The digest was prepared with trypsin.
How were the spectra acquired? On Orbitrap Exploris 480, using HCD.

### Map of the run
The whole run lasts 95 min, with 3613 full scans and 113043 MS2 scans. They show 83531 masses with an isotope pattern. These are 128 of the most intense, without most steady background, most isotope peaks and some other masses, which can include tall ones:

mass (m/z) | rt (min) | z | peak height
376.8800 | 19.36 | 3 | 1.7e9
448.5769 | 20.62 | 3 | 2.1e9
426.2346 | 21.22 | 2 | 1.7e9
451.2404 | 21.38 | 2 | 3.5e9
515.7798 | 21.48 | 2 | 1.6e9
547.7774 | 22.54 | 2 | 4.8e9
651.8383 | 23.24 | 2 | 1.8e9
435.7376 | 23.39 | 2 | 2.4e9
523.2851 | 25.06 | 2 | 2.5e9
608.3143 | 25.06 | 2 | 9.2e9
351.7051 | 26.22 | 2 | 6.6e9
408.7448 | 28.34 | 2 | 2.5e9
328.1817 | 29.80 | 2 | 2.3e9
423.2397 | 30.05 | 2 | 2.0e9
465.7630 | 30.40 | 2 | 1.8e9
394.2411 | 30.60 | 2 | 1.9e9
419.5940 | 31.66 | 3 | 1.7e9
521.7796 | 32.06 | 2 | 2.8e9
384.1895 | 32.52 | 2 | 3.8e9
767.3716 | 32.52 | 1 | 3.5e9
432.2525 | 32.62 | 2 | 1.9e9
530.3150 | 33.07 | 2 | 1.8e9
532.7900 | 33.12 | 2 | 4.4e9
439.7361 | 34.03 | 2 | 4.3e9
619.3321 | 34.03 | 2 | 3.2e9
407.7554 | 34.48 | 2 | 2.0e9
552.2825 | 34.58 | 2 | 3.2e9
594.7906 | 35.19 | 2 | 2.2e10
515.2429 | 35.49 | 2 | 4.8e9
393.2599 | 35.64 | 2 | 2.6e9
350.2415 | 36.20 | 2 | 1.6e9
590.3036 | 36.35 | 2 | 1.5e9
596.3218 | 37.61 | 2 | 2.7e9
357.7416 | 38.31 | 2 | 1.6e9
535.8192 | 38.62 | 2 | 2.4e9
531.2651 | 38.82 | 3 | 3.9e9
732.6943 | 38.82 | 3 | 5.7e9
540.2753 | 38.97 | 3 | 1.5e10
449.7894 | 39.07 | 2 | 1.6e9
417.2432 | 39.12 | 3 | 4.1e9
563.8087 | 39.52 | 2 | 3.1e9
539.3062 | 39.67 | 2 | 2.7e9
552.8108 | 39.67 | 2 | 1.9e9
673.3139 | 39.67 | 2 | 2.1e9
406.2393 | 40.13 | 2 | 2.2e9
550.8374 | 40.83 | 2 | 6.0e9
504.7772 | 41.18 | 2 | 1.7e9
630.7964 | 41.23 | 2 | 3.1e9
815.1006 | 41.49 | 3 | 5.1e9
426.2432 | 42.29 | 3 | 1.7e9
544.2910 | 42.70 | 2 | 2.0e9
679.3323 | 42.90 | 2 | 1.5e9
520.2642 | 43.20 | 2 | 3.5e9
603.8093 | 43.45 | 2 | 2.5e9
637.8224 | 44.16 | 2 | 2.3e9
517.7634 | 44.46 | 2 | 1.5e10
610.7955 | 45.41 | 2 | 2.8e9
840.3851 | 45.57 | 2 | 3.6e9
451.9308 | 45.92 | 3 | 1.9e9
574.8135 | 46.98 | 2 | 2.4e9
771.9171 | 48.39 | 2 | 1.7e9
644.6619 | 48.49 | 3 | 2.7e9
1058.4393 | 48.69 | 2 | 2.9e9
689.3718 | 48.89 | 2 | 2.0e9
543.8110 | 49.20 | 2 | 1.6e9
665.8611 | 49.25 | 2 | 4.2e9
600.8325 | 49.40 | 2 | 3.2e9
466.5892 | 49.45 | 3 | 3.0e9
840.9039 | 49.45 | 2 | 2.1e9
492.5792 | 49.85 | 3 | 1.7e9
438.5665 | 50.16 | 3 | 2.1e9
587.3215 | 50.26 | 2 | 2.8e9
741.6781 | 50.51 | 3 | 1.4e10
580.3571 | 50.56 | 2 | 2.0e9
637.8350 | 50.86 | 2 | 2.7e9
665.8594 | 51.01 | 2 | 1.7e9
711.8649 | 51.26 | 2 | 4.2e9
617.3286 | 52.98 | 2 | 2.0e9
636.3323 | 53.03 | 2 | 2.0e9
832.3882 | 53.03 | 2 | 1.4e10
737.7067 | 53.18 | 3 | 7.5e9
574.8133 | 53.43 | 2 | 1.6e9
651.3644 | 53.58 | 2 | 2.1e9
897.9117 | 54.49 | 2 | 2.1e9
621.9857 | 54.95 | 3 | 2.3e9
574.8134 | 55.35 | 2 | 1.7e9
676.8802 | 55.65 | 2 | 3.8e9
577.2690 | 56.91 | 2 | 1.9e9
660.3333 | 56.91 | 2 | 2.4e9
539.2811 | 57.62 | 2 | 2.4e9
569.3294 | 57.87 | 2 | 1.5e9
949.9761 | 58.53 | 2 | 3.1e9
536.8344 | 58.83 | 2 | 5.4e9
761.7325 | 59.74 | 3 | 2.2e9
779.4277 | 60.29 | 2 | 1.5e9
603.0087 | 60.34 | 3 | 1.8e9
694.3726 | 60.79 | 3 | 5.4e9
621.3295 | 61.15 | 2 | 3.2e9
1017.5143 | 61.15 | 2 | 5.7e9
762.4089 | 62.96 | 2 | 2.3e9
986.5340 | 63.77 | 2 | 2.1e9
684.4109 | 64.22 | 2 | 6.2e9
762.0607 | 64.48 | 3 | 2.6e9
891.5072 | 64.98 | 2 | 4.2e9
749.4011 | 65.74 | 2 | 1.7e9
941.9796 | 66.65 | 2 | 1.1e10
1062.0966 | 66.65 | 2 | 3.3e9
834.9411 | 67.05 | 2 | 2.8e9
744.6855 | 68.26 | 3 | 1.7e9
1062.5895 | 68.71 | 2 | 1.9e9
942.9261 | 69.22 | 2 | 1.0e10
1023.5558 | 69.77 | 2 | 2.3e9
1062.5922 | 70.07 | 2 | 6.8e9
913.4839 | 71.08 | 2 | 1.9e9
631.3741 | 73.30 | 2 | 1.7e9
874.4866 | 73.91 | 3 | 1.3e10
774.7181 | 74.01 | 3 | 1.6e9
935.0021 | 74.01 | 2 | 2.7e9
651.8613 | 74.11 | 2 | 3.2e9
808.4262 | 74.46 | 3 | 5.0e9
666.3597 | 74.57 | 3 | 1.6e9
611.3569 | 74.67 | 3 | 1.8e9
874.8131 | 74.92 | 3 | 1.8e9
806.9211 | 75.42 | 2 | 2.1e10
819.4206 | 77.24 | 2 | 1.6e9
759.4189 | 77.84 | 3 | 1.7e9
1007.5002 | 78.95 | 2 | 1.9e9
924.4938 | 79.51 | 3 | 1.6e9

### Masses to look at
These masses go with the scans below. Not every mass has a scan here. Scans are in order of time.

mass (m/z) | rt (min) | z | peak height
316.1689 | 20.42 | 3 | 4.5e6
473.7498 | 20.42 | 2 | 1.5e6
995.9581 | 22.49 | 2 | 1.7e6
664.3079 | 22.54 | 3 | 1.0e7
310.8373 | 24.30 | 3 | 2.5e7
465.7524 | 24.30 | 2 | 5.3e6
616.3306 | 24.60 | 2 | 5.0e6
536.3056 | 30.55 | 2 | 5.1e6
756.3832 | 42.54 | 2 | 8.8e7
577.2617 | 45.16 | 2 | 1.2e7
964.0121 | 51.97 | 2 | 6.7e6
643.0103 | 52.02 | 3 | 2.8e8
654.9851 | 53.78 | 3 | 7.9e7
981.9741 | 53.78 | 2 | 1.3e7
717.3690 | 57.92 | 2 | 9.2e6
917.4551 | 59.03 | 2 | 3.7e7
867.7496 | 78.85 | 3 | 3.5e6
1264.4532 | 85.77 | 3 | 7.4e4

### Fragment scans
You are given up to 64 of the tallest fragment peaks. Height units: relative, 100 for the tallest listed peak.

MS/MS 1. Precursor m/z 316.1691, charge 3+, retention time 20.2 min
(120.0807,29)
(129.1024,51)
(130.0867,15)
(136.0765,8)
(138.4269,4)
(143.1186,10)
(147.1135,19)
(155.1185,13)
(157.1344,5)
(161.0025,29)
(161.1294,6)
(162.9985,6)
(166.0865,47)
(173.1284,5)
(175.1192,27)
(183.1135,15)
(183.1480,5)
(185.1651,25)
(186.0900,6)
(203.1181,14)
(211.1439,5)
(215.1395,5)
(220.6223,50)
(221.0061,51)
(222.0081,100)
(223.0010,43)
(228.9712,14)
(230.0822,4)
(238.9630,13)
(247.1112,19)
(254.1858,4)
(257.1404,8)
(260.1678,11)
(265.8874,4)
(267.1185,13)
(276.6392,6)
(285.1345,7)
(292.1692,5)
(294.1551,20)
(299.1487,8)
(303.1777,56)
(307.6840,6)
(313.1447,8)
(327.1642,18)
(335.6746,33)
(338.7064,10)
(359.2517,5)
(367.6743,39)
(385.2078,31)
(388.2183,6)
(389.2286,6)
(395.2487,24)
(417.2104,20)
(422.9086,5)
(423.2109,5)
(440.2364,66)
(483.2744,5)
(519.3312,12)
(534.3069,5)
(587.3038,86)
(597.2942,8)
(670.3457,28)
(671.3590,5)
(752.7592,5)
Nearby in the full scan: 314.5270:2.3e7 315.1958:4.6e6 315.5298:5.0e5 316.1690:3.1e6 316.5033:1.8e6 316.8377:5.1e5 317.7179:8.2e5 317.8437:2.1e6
ID: IVM[Oxidation]FHGAR, 0.99
Assigned peaks:
y_5	587.3038
y_4	440.2364
y_3	303.1777
y_4²⁺	220.6223
y_6²⁺	367.6743
y_6-CH4SO²⁺	335.6746
y_7-CH4SO²⁺	385.2078
imm. F	120.0807
y_6-CH4SO	670.3457
y_1	175.1192
a_2	185.1651
y_5²⁺	294.1551
y_7²⁺	417.2104
y_4-NH3	423.2109

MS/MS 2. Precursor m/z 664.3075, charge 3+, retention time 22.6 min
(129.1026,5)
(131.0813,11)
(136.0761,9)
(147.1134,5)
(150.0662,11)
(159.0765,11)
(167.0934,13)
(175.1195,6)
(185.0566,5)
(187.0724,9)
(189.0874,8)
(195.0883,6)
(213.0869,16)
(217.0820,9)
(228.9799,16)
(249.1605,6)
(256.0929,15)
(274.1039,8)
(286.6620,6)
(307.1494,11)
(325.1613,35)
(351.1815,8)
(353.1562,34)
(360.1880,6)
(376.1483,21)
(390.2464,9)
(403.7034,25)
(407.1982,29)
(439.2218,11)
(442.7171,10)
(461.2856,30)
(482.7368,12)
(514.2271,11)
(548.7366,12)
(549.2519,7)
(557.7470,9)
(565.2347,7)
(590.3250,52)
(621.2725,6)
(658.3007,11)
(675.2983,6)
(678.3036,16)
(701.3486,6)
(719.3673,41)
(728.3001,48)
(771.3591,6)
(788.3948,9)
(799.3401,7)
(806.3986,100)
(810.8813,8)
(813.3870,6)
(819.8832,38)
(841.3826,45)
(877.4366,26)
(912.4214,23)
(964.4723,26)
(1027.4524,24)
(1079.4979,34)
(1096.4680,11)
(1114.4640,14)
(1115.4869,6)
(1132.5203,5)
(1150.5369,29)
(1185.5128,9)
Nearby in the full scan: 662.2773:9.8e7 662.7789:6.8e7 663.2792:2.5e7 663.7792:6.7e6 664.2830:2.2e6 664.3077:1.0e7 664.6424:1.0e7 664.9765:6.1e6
ID: GTGHPDYIADSASEEASRK, 0.99
Assigned peaks:
y_7	806.3986
y_5	590.3250
b_7	728.3001
b_8	841.3826
y_6	719.3673
y_15²⁺	819.8832
a_4	325.1613
y_10	1079.4979
b_4	353.1562
y_4	461.2856
y_11	1150.5369
y_8	877.4366
y_9	964.4723
y_7²⁺	403.7034
b_10	1027.4524
b_9	912.4214
internal-PDY	376.1483
internal-PD	213.0869
internal-ADS-H2O	256.0929
internal-GH-CO	167.0934
y_9²⁺	482.7368
b_11-H2O²⁺	548.7366
p-H2O³⁺	658.3007
b_10²⁺	514.2271
a_2	131.0813
b_2	159.0765
y_8²⁺	439.2218
b_11-H2O	1096.4680
internal-SE	217.0820
b_11²⁺	557.7470
y_3	390.2464
internal-AD	187.0724
imm. Y	136.0761
b_12	1185.5128
y_7-H2O	788.3948
internal-ADS	274.1039
y_6-H2O²⁺	351.1815
y_15-H2O²⁺	810.8813
internal-SE-CO	189.0874
b_6	565.2347
internal-GH	195.0883
a_8	813.3870
internal-PDYIAD	675.2983
y_14²⁺	771.3591
y_6²⁺	360.1880
y_5-H2O²⁺	286.6620
y_1-H2O	129.1026
y_11-H2O	1132.5203
y_1	147.1134

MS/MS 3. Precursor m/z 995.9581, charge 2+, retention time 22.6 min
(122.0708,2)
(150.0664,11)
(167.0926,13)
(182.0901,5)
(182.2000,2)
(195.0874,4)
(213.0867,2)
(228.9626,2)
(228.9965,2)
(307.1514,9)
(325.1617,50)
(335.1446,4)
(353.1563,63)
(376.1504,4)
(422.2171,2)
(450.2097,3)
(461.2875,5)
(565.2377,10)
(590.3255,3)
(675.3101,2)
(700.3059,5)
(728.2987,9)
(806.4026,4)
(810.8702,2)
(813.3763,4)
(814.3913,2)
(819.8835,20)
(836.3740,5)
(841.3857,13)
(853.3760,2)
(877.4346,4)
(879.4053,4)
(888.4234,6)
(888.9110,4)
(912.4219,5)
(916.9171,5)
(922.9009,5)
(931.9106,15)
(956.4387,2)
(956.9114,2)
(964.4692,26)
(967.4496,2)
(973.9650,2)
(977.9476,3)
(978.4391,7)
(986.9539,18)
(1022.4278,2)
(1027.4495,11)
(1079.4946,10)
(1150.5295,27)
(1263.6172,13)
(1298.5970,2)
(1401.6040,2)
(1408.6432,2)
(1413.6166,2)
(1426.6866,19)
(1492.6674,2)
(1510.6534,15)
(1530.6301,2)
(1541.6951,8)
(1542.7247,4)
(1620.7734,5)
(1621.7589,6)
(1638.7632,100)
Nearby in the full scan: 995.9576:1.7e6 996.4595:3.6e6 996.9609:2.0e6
Same neutral mass as scan 2, in a different charge state and at about the same time. Recurring here: that scan's y_4, y_5, y_7, y_8, y_9, y_10, y_11 and y_15²⁺.
ID: GTGHPDYIADSASEEASRK, 0.99
Assigned peaks:
y_15	1638.7632
b_4	353.1563
a_4	325.1617
y_11	1150.5295
y_9	964.4692
y_15²⁺	819.8835
y_13	1426.6866
p-H2O²⁺	986.9539
y_12	1263.6172
internal-GH-CO	167.0926
b_8	841.3857
b_10	1027.4495
y_10	1079.4946
b_6	565.2377
b_7	728.2987
y_14	1541.6951
y_16²⁺	888.4234
y_17²⁺	916.9171
a_7	700.3059
b_18²⁺	922.9009
b_9	912.4219
y_4	461.2875
b_4-H2O	335.1446
y_7	806.4026
y_8	877.4346
internal-PDY	376.1504
internal-GH	195.0874
y_16-H2O²⁺	879.4053
y_5	590.3255
b_5	450.2097
internal-PD	213.0867
b_15	1530.6301
a_5	422.2171
b_14	1401.6040
y_18²⁺	967.4496
y_15-H2O²⁺	810.8702

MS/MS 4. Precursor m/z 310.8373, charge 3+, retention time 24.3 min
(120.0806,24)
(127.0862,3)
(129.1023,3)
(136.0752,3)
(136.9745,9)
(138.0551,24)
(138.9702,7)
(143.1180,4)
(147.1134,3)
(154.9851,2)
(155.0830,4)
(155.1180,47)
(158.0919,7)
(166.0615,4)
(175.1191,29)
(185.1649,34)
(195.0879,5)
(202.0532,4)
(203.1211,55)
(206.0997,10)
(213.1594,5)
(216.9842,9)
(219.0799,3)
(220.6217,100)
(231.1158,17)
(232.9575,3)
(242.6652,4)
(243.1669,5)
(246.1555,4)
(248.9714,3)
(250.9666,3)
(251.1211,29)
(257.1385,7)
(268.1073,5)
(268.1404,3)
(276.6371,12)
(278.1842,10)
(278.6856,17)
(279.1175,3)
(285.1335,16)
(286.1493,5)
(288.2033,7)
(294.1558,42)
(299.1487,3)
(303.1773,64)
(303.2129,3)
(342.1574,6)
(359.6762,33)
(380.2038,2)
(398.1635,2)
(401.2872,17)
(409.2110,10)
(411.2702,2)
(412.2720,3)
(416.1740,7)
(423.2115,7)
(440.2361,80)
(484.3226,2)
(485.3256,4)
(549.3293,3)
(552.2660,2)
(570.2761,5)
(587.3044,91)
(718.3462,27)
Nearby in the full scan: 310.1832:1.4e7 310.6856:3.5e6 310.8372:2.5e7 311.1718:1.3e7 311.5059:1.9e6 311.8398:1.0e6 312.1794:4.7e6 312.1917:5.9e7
Compared with scan 1, the neutral mass is about 16.00 Da lighter. The peaks in common include scan 1's y_1, y_3, y_4, y_4²⁺, y_5 and y_5²⁺. Moved by the same mass, divided by the ion's charge: scan 1's y_6²⁺ to 359.6762, y_7²⁺ to 409.2110.
ID: IVMFHGAR, 0.99
Assigned peaks:
y_4²⁺	220.6217
y_5	587.3044
y_4	440.2361
y_3	303.1773
internal-VM-CO	203.1211
y_5²⁺	294.1558
a_2	185.1649
y_6²⁺	359.6762
y_1	175.1191
internal-MF-CO	251.1211
y_6	718.3462
imm. F	120.0806
internal-VM	231.1158
internal-FH	285.1335
y_7²⁺	409.2110
internal-MFH	416.1740
y_4-NH3	423.2115
internal-FH-CO	257.1385
y_1-NH3	158.0919
internal-FHG	342.1574
internal-HG	195.0879
y_5-NH3	570.2761
y_3-NH3	286.1493
b_2	213.1594
y_2	246.1555
internal-MF	279.1175

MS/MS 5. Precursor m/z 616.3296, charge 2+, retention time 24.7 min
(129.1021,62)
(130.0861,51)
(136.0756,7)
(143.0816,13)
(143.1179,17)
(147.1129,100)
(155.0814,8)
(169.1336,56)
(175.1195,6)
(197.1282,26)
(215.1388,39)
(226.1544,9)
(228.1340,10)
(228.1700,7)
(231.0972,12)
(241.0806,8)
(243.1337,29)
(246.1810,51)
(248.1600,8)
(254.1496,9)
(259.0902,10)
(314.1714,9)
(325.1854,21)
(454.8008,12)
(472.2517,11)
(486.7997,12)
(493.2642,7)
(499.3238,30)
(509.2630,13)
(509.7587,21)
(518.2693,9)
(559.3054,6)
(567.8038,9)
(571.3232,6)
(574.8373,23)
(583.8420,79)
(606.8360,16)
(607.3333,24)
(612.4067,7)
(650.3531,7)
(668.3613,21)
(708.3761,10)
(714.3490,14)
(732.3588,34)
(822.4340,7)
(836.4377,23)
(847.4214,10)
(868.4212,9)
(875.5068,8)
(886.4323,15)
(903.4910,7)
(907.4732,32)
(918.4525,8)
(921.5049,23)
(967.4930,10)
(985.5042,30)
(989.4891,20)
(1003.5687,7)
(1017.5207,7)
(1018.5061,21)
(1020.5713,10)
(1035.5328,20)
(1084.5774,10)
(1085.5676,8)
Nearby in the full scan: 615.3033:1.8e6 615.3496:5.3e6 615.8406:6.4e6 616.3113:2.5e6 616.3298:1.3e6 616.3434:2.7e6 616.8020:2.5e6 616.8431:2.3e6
ID: PVQAGAHVSHTK, 0.99
Assigned peaks:
y_1	147.1129
y_1-H2O	129.1021
a_2	169.1336
y_1-NH3	130.0861
y_9	907.4732
b_2	197.1282
y_8	836.4377
b_3	325.1854
y_10-NH3²⁺	509.7587
y_10-NH3	1018.5061
y_10	1035.5328
y_10-H2O²⁺	509.2630
y_4	472.2517
y_6	708.3761
y_11²⁺	567.8038
y_10²⁺	518.2693
y_2	248.1600
y_10-H2O	1017.5207
y_5	571.3232

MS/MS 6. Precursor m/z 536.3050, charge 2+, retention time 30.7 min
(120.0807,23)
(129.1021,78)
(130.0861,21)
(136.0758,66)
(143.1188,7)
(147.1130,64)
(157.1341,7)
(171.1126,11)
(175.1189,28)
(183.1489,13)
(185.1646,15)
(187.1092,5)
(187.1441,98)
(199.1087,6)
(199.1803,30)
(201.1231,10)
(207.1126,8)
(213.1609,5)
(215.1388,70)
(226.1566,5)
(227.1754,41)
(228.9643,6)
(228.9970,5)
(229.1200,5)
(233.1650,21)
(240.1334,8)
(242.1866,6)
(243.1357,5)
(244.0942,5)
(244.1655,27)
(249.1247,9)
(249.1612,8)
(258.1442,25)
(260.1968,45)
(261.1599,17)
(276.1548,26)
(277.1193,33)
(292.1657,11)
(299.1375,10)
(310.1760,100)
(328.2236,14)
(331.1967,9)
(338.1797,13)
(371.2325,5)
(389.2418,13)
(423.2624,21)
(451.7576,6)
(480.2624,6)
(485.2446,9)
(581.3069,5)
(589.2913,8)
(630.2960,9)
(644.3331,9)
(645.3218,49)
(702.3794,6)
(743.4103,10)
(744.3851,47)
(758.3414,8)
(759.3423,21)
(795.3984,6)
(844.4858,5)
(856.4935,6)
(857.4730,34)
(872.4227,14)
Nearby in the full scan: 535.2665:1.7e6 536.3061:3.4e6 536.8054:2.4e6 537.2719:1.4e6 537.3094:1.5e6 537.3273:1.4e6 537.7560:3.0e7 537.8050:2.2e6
ID: TLLVGGQ[Deamidated]ASPK, 0.95
Assigned peaks:
a_2	187.1441
y_1-H2O	129.1021
b_2	215.1388
y_1	147.1130
y_7	645.3218
y_8	744.3851
y_9	857.4730
y_2	244.1655
y_1-NH3	130.0861
b_3	328.2236
y_3	331.1967
internal-GGQ[Deamidated]	244.0942
y_2-H2O	226.1566

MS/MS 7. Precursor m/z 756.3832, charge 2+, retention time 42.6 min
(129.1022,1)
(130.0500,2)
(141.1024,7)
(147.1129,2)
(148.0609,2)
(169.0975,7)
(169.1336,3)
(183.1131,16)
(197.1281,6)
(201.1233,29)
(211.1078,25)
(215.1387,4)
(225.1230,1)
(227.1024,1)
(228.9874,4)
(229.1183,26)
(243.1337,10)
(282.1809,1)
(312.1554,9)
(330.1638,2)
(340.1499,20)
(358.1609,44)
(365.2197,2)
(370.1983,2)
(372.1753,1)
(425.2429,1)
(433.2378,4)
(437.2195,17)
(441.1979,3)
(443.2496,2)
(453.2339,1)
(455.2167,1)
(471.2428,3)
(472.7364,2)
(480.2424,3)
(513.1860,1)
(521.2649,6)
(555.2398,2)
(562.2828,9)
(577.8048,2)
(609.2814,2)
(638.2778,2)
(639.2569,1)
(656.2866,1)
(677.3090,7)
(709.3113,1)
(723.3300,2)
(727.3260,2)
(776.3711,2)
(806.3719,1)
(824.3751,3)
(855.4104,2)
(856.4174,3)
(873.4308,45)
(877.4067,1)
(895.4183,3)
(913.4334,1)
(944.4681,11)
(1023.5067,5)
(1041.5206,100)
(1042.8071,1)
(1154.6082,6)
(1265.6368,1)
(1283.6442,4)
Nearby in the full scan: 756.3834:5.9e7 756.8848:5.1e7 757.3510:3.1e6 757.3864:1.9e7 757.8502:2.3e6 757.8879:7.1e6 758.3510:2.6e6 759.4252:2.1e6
ID: EVELPAPVDENTAK, 0.99
Assigned peaks:
y_10	1041.5206
y_8	873.4308
b_3	358.1609
a_2	201.1233
b_2	229.1183
b_2-H2O	211.1078
b_3-H2O	340.1499
y_8²⁺	437.2195
y_9	944.4681
internal-EL	243.1337
internal-PVD	312.1554
y_5	562.2828
y_6	677.3090
internal-PA-CO	141.1024
internal-PA	169.0975
y_10²⁺	521.2649
y_11	1154.6082
internal-PV	197.1281
y_10-H2O	1023.5067
y_4	433.2378
y_12	1283.6442
internal-EL-CO	215.1387
internal-PV-CO	169.1336
internal-PVDE	441.1979
internal-PAPVD	480.2424
b_4	471.2428
internal-PAPV	365.2197
y_11²⁺	577.8048
a_4	443.2496
y_9²⁺	472.7364
internal-PVDEN	555.2398
y_7	776.3711
y_1	147.1129
a_3	330.1638
y_12-H2O	1265.6368
b_4-H2O	453.2339
internal-EL-H2O	225.1230
internal-LPA	282.1809
y_1-H2O	129.1022
internal-PVDENT	656.2866

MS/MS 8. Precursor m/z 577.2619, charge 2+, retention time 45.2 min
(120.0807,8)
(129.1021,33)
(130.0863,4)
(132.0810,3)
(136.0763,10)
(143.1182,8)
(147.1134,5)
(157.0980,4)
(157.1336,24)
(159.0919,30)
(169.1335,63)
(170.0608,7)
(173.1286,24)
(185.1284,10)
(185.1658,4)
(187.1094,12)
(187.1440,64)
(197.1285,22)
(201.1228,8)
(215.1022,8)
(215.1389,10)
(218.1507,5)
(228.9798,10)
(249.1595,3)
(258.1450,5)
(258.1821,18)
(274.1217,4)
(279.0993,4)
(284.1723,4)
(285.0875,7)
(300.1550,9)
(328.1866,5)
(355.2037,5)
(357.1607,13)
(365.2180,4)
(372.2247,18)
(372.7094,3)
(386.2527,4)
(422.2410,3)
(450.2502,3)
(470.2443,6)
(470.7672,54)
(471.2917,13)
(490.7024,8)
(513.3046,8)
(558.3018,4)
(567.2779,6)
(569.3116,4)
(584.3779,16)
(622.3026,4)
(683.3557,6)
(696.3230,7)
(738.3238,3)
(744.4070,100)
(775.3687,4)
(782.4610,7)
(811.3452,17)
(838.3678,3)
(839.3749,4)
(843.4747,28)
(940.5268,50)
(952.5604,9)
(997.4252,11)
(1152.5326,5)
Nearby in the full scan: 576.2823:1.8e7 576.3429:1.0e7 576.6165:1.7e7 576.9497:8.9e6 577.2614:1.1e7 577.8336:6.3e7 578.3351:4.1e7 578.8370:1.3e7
ID: GVWDESDFAK, 0.99
Assigned peaks:
a_2	129.1021
imm. W	159.0919
y_7	811.3452
y_8	997.4252
y_2-NH3	201.1228
y_8-NH3²⁺	490.7024
imm. F	120.0807
y_6	696.3230
y_5	567.2779
y_1	147.1134
y_2	218.1507
y_3	365.2180
b_2	157.0980
y_1-NH3	130.0863

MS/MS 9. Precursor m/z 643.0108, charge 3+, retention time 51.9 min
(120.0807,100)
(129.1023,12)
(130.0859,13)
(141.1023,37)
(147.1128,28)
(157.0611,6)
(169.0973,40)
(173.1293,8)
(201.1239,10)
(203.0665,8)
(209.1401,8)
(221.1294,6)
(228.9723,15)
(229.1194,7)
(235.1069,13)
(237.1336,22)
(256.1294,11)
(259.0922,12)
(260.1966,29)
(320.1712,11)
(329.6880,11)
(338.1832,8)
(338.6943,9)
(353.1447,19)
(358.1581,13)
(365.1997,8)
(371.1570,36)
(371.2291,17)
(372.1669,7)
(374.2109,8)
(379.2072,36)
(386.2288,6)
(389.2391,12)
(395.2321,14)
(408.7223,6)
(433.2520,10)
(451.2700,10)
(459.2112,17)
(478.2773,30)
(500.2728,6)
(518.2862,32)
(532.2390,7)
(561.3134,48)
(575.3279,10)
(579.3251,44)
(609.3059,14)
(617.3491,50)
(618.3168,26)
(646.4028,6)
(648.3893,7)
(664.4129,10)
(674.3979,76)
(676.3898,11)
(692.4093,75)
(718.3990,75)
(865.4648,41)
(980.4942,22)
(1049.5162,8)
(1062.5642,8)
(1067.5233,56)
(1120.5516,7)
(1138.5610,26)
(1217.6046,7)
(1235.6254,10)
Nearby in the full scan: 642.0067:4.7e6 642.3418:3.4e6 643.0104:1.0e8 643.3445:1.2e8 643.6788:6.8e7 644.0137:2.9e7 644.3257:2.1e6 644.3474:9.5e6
ID: LQHVTIPASDFTVEEIK, 0.99
Assigned peaks:
imm. F	120.0807
b_6-H2O	674.3979
y_6	718.3990
b_6	692.4093
y_9	1067.5233
y_5	617.3491
b_5-H2O	561.3134
b_5	579.3251
y_7	865.4648
internal-PA	169.0973
internal-PA-CO	141.1023
b_3	379.2072
internal-PASD	371.1570
y_4	518.2862
b_4	478.2773
y_2	260.1966
y_1	147.1128
y_11²⁺	618.3168
y_10	1138.5610
y_8	980.4942
internal-HV	237.1336
internal-TVEE	459.2112
y_3-H2O	371.2291
b_7²⁺	395.2321
y_11-H2O²⁺	609.3059
y_1-NH3	130.0859
internal-VEE	358.1581
y_1-H2O	129.1023
internal-EE	259.0922
y_3	389.2391
internal-HVT-H2O	320.1712
internal-PAS	256.1294
internal-HVTI	451.2700
a_6	664.4129
y_11	1235.6254
internal-VT	201.1239
b_10	1062.5642
internal-HVT	338.1832
internal-VT-CO	173.1293
internal-HV-CO	209.1401
y_9-H2O	1049.5162
internal-SD	203.0665
internal-VE	229.1194
y_11-H2O	1217.6046
y_10-H2O	1120.5516
b_7-H2O²⁺	386.2288
y_4-H2O	500.2728

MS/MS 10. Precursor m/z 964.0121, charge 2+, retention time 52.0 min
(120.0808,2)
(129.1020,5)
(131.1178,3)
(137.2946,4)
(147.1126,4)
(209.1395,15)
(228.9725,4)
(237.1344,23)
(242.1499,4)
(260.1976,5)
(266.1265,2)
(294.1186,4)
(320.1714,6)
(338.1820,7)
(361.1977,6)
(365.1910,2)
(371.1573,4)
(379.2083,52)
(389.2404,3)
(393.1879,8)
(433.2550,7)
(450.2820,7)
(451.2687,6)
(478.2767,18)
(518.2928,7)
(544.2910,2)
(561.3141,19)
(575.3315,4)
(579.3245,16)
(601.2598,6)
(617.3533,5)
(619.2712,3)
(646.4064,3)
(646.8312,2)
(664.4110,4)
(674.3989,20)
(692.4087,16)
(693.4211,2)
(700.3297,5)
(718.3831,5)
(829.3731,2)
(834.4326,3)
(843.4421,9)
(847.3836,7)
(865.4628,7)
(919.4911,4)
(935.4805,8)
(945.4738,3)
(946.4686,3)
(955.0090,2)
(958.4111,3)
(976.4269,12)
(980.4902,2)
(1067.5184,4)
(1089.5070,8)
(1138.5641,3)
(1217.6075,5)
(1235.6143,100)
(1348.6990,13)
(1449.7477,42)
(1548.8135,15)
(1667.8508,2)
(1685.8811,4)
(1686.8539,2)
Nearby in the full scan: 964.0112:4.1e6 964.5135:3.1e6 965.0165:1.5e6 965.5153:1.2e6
Same neutral mass as scan 9, at another charge and at about the same time. Shared peaks include scan 9's y_2, y_3, y_5, y_7, y_8, y_9, y_10 and y_11.
ID: LQHVTIPASDFTVEEIK, 0.99
Assigned peaks:
y_11	1235.6143
b_3	379.2083
y_13	1449.7477
internal-HV	237.1344
b_6-H2O	674.3989
b_5-H2O	561.3141
b_4	478.2767
b_5	579.3245
b_6	692.4087
internal-HV-CO	209.1395
y_14	1548.8135
y_12	1348.6990
y_15²⁺	843.4421
internal-HVT	338.1820
a_4	450.2820
y_7	865.4628
b_3-H2O	361.1977
internal-HVTI	451.2687
internal-HVT-H2O	320.1714
y_2	260.1976
y_11-H2O	1217.6075
y_1-H2O	129.1020
y_5	617.3533
y_1	147.1126
internal-PASD	371.1573
y_15	1685.8811
y_9	1067.5184
b_2	242.1499
a_6	664.4110
y_10	1138.5641
internal-PASDFT	619.2712
y_3	389.2404
y_8	980.4902
p-H2O²⁺	955.0090
imm. F	120.0808
internal-QH	266.1265
internal-QHV	365.1910
b_12-H2O²⁺	646.8312

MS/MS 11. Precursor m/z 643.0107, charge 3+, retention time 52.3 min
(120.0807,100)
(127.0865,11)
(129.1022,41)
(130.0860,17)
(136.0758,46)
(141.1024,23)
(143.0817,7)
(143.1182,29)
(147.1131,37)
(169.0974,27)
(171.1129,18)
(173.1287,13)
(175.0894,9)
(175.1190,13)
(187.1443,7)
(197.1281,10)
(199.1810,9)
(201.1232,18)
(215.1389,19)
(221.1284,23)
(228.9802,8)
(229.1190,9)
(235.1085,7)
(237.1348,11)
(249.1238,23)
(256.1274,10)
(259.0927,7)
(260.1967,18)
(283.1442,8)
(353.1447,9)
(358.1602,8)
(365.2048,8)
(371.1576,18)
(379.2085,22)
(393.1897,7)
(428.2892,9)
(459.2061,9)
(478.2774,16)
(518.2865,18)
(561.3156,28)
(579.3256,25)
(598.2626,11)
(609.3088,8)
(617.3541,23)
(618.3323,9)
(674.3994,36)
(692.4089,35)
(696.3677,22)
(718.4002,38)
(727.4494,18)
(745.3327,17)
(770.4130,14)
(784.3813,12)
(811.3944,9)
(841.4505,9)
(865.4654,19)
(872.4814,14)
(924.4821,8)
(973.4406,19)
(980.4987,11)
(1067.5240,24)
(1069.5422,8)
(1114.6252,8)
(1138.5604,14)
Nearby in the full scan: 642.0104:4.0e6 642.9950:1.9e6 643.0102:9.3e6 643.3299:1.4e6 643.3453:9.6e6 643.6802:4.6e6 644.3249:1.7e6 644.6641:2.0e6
The same precursor as scan 9 and at about the same time. Shared peaks include that scan's y_2, y_4, y_5, y_6, y_7, y_8, y_9 and y_10.
ID: LQHVTIPASDFTVEEIK, 0.99
Assigned peaks:
imm. F	120.0807
y_1-H2O	129.1022
y_6	718.4002
y_1	147.1131
b_6-H2O	674.3994
b_6	692.4089
b_5-H2O	561.3156
internal-PA	169.0974
b_5	579.3256
y_9	1067.5240
internal-PA-CO	141.1024
internal-FT-CO	221.1284
internal-FT	249.1238
y_5	617.3541
b_3	379.2085
b_13-H2O²⁺	696.3677
internal-TI	215.1389
y_7	865.4654
y_2	260.1967
y_4	518.2865
internal-PASD	371.1576
internal-VT	201.1232
y_1-NH3	130.0860
b_4	478.2774
y_10	1138.5604
internal-VT-CO	173.1287
y_8	980.4987
internal-HV	237.1348
internal-PAS	256.1274
internal-TI-H2O	197.1281
internal-VE	229.1190
internal-TVEE	459.2061
y_11-H2O²⁺	609.3088
internal-VEE	358.1602
internal-EE	259.0927
internal-TI-CO	187.1443

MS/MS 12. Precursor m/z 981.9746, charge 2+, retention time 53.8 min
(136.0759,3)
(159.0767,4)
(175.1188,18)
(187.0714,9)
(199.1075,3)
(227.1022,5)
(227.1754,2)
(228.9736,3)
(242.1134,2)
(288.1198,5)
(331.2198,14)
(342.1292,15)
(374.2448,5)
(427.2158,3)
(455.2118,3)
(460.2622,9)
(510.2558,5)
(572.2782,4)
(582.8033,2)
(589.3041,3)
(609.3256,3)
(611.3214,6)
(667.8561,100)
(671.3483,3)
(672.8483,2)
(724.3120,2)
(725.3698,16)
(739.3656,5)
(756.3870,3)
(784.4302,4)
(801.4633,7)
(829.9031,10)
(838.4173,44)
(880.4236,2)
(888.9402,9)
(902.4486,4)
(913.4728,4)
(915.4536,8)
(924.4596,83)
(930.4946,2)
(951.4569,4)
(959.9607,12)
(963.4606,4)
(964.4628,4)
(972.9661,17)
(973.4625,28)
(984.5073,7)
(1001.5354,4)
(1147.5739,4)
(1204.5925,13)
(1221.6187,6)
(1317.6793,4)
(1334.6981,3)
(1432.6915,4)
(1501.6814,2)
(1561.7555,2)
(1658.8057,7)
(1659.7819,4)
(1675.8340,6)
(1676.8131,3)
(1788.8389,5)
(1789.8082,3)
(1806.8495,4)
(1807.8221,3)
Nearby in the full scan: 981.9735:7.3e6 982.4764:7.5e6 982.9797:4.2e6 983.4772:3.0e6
ID: DATPEDLGYAELVEERR, 0.99
Assigned peaks:
y_11²⁺	667.8561
y_16²⁺	924.4596
y_14²⁺	838.4173
p-NH3²⁺	973.4625
y_1	175.1188
p-H2O²⁺	972.9661
y_12²⁺	725.3698
internal-PED	342.1292
y_2	331.2198
y_10-NH3	1204.5925
y_14-NH3²⁺	829.9031
y_3	460.2622
y_15²⁺	888.9402
b_2	187.0714
y_16-H2O²⁺	915.4536
y_8-NH3	984.5073
y_6	801.4633
y_14-NH3	1658.8057
y_10	1221.6187
y_14	1675.8340
internal-PE	227.1022
b_3	288.1198
b_16	1788.8389
a_2	159.0767
y_11-NH3	1317.6793
y_8	1001.5354
y_9-NH3	1147.5739
y_4-NH3	572.2782
y_6-NH3	784.4302
y_7-NH3	913.4728
internal-PEDL	455.2118
y_5-NH3	671.3483
imm. Y	136.0759
y_11	1334.6981
internal-TP	199.1075
y_4	589.3041
y_15-NH3²⁺	880.4236
y_9²⁺	582.8033
y_7	930.4946
y_13-NH3	1561.7555
b_7-H2O	724.3120

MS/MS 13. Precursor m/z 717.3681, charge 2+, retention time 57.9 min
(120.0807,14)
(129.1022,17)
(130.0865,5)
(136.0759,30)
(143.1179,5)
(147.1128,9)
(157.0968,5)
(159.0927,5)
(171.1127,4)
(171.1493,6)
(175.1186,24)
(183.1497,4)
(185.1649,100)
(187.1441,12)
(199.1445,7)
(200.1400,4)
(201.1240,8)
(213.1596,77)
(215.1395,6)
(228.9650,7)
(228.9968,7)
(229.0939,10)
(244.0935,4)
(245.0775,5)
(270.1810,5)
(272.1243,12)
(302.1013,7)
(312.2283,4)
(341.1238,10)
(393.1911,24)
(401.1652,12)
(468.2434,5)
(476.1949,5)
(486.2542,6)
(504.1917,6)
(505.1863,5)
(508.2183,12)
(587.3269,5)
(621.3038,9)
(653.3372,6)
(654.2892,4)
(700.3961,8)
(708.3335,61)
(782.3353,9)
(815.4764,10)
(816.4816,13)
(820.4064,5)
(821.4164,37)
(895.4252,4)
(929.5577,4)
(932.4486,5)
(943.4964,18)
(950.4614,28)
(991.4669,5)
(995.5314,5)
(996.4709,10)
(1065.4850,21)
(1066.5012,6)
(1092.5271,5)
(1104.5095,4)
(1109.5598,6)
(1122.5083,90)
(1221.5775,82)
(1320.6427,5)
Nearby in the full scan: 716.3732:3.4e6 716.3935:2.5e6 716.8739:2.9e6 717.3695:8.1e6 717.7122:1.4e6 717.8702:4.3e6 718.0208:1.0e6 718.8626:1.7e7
ID: LVVGDEISLDSMR, 0.99
Assigned peaks:
a_2	185.1649
y_10	1122.5083
y_11	1221.5775
b_2	213.1596
y_6	708.3335
y_7	821.4164
y_8	950.4614
y_1	175.1186
y_3	393.1911
y_9	1065.4850
internal-VG-CO	129.1022
y_4	508.2183
internal-VGD	272.1243
internal-VGDE	401.1652
y_5	621.3038
internal-IS	201.1240
internal-VV	199.1445
internal-VV-CO	171.1493
internal-DE	245.0775
y_12	1320.6427
y_8-H2O	932.4486
internal-VG	157.0968
b_3	312.2283

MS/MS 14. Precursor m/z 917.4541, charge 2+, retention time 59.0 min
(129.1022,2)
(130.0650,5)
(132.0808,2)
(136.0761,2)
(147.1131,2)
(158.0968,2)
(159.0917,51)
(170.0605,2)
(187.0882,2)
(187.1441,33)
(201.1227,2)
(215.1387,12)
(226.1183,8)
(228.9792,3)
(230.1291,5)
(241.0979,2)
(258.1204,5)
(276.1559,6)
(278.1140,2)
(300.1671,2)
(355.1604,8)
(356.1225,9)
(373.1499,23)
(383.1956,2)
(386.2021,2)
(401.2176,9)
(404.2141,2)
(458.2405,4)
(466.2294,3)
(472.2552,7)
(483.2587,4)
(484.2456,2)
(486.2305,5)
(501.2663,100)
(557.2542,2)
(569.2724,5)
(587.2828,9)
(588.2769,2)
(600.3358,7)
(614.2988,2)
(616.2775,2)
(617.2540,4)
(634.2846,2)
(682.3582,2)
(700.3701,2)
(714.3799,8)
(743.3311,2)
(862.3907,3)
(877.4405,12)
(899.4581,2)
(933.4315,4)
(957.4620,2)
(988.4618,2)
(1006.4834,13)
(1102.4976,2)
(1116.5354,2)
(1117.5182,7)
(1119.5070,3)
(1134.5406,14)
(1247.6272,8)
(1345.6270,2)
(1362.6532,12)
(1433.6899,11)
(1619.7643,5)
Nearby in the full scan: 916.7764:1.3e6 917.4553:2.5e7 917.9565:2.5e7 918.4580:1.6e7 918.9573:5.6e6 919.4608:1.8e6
ID: TIWADIQEYNVPQEK, 0.99
Assigned peaks:
y_4	501.2663
imm. W	159.0917
a_2	187.1441
internal-WAD	373.1499
y_9	1134.5406
y_8	1006.4834
b_2	215.1387
y_7	877.4405
y_11	1362.6532
y_12	1433.6899
b_3	401.2176
b_5	587.2828
internal-PQ	226.1183
y_6	714.3799
y_10	1247.6272
internal-PQE	355.1604
y_5	600.3358
y_9-NH3	1117.5182
b_4	472.2552
y_2	276.1559
y_13	1619.7643
b_5-H2O	569.2724
y_4-H2O	483.2587
b_6	700.3701
y_1	147.1131
y_3	404.2141
b_6-H2O	682.3582
imm. Y	136.0761
y_9-H2O	1116.5354
b_8	957.4620
internal-YN	278.1140
y_1-H2O	129.1022
y_3-H2O	386.2021
y_11-NH3	1345.6270

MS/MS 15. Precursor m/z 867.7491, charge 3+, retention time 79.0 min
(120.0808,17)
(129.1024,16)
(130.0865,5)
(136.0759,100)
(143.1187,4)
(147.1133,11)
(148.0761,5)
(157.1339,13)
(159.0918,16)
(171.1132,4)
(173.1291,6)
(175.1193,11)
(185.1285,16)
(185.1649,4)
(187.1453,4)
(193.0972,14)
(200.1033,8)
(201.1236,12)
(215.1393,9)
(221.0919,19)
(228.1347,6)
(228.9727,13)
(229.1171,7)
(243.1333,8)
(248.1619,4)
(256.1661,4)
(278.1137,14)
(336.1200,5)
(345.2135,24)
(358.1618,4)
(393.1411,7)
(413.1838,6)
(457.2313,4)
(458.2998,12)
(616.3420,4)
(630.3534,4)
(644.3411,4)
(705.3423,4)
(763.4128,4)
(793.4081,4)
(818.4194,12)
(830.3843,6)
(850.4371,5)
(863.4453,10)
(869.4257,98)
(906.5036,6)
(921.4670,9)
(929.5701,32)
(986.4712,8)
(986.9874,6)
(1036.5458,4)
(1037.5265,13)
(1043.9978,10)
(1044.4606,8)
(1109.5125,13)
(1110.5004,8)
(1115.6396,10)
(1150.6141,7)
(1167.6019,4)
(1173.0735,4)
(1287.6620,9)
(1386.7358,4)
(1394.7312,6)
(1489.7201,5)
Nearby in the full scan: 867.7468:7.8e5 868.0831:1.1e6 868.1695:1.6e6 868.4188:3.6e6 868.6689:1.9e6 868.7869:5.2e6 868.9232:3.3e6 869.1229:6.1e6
ID: ALAQMDMDSMINLMMK[Methyl]FAELQR, 0.80; or other, 0.20
Assigned peaks:
imm. F	120.0808
b_2	185.1285
a_2	157.1339
y_18²⁺	1109.5125
y_1	175.1193
y_14²⁺	863.4453
y_17²⁺	1043.9978
y_16²⁺	986.4712
y_11	1394.7312
y_9	1167.6019
y_6	763.4128
b_3	256.1661
y_5	616.3420

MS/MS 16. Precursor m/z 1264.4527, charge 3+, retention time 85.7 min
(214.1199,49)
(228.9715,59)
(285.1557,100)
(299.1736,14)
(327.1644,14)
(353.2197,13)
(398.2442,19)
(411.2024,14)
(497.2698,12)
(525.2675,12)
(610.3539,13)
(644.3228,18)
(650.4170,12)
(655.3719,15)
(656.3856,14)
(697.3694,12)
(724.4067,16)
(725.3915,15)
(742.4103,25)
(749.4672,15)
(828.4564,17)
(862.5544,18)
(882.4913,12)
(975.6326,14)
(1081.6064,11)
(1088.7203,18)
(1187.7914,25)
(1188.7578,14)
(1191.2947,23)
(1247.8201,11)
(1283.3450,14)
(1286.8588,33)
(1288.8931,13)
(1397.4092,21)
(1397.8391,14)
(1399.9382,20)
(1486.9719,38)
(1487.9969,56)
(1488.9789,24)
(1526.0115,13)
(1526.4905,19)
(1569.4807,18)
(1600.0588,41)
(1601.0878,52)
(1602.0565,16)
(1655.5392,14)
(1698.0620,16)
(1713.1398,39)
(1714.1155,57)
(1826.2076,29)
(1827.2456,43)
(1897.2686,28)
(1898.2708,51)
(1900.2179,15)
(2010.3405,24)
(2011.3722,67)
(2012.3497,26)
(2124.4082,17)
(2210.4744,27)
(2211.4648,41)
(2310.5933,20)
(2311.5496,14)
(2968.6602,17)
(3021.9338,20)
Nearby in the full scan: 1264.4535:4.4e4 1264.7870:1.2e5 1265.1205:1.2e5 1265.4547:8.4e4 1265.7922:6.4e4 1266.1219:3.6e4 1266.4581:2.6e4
ID: VNALSGLSGTVDIALAVSIIAIIISIVVLILVFRKIS, 0.99
Assigned peaks:
b_3	285.1557
y_17 13C	1898.2708
b_2	214.1199
y_14	1600.0588
y_20 13C	2211.4648
y_15	1713.1398
y_13	1486.9719
y_11	1286.8588
y_16	1826.2076
y_17	1897.2686
y_20	2210.4744
y_10	1187.7914
b_8	742.4103
y_18	2010.3405
y_12	1399.9382
b_4	398.2442
y_7	862.5544
y_9	1088.7203
b_8-H2O	724.4067
b_7	655.3719
b_8-NH3	725.3915
y_6	749.4672
y_8	975.6326
internal-NAL	299.1736
b_6-NH3	525.2675

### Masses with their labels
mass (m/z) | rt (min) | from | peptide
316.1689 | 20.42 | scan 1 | IVM[Oxidation]FHGAR
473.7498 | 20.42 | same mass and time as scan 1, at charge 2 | IVM[Oxidation]FHGAR
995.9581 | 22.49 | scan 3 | GTGHPDYIADSASEEASRK
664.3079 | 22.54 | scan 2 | GTGHPDYIADSASEEASRK
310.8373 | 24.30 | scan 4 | IVMFHGAR
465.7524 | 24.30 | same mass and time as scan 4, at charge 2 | IVMFHGAR
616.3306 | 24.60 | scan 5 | PVQAGAHVSHTK
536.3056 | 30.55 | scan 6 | TLLVGGQ[Deamidated]ASPK
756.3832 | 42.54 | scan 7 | EVELPAPVDENTAK
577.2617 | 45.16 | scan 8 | GVWDESDFAK
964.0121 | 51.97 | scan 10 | LQHVTIPASDFTVEEIK
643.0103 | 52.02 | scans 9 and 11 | LQHVTIPASDFTVEEIK
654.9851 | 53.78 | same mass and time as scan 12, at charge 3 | DATPEDLGYAELVEERR
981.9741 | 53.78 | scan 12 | DATPEDLGYAELVEERR
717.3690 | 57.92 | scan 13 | LVVGDEISLDSMR
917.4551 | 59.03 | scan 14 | TIWADIQEYNVPQEK
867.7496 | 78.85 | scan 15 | ALAQMDMDSMINLMMK[Methyl]FAELQR (uncertain)
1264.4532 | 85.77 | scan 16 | VNALSGLSGTVDIALAVSIIAIIISIVVLILVFRKIS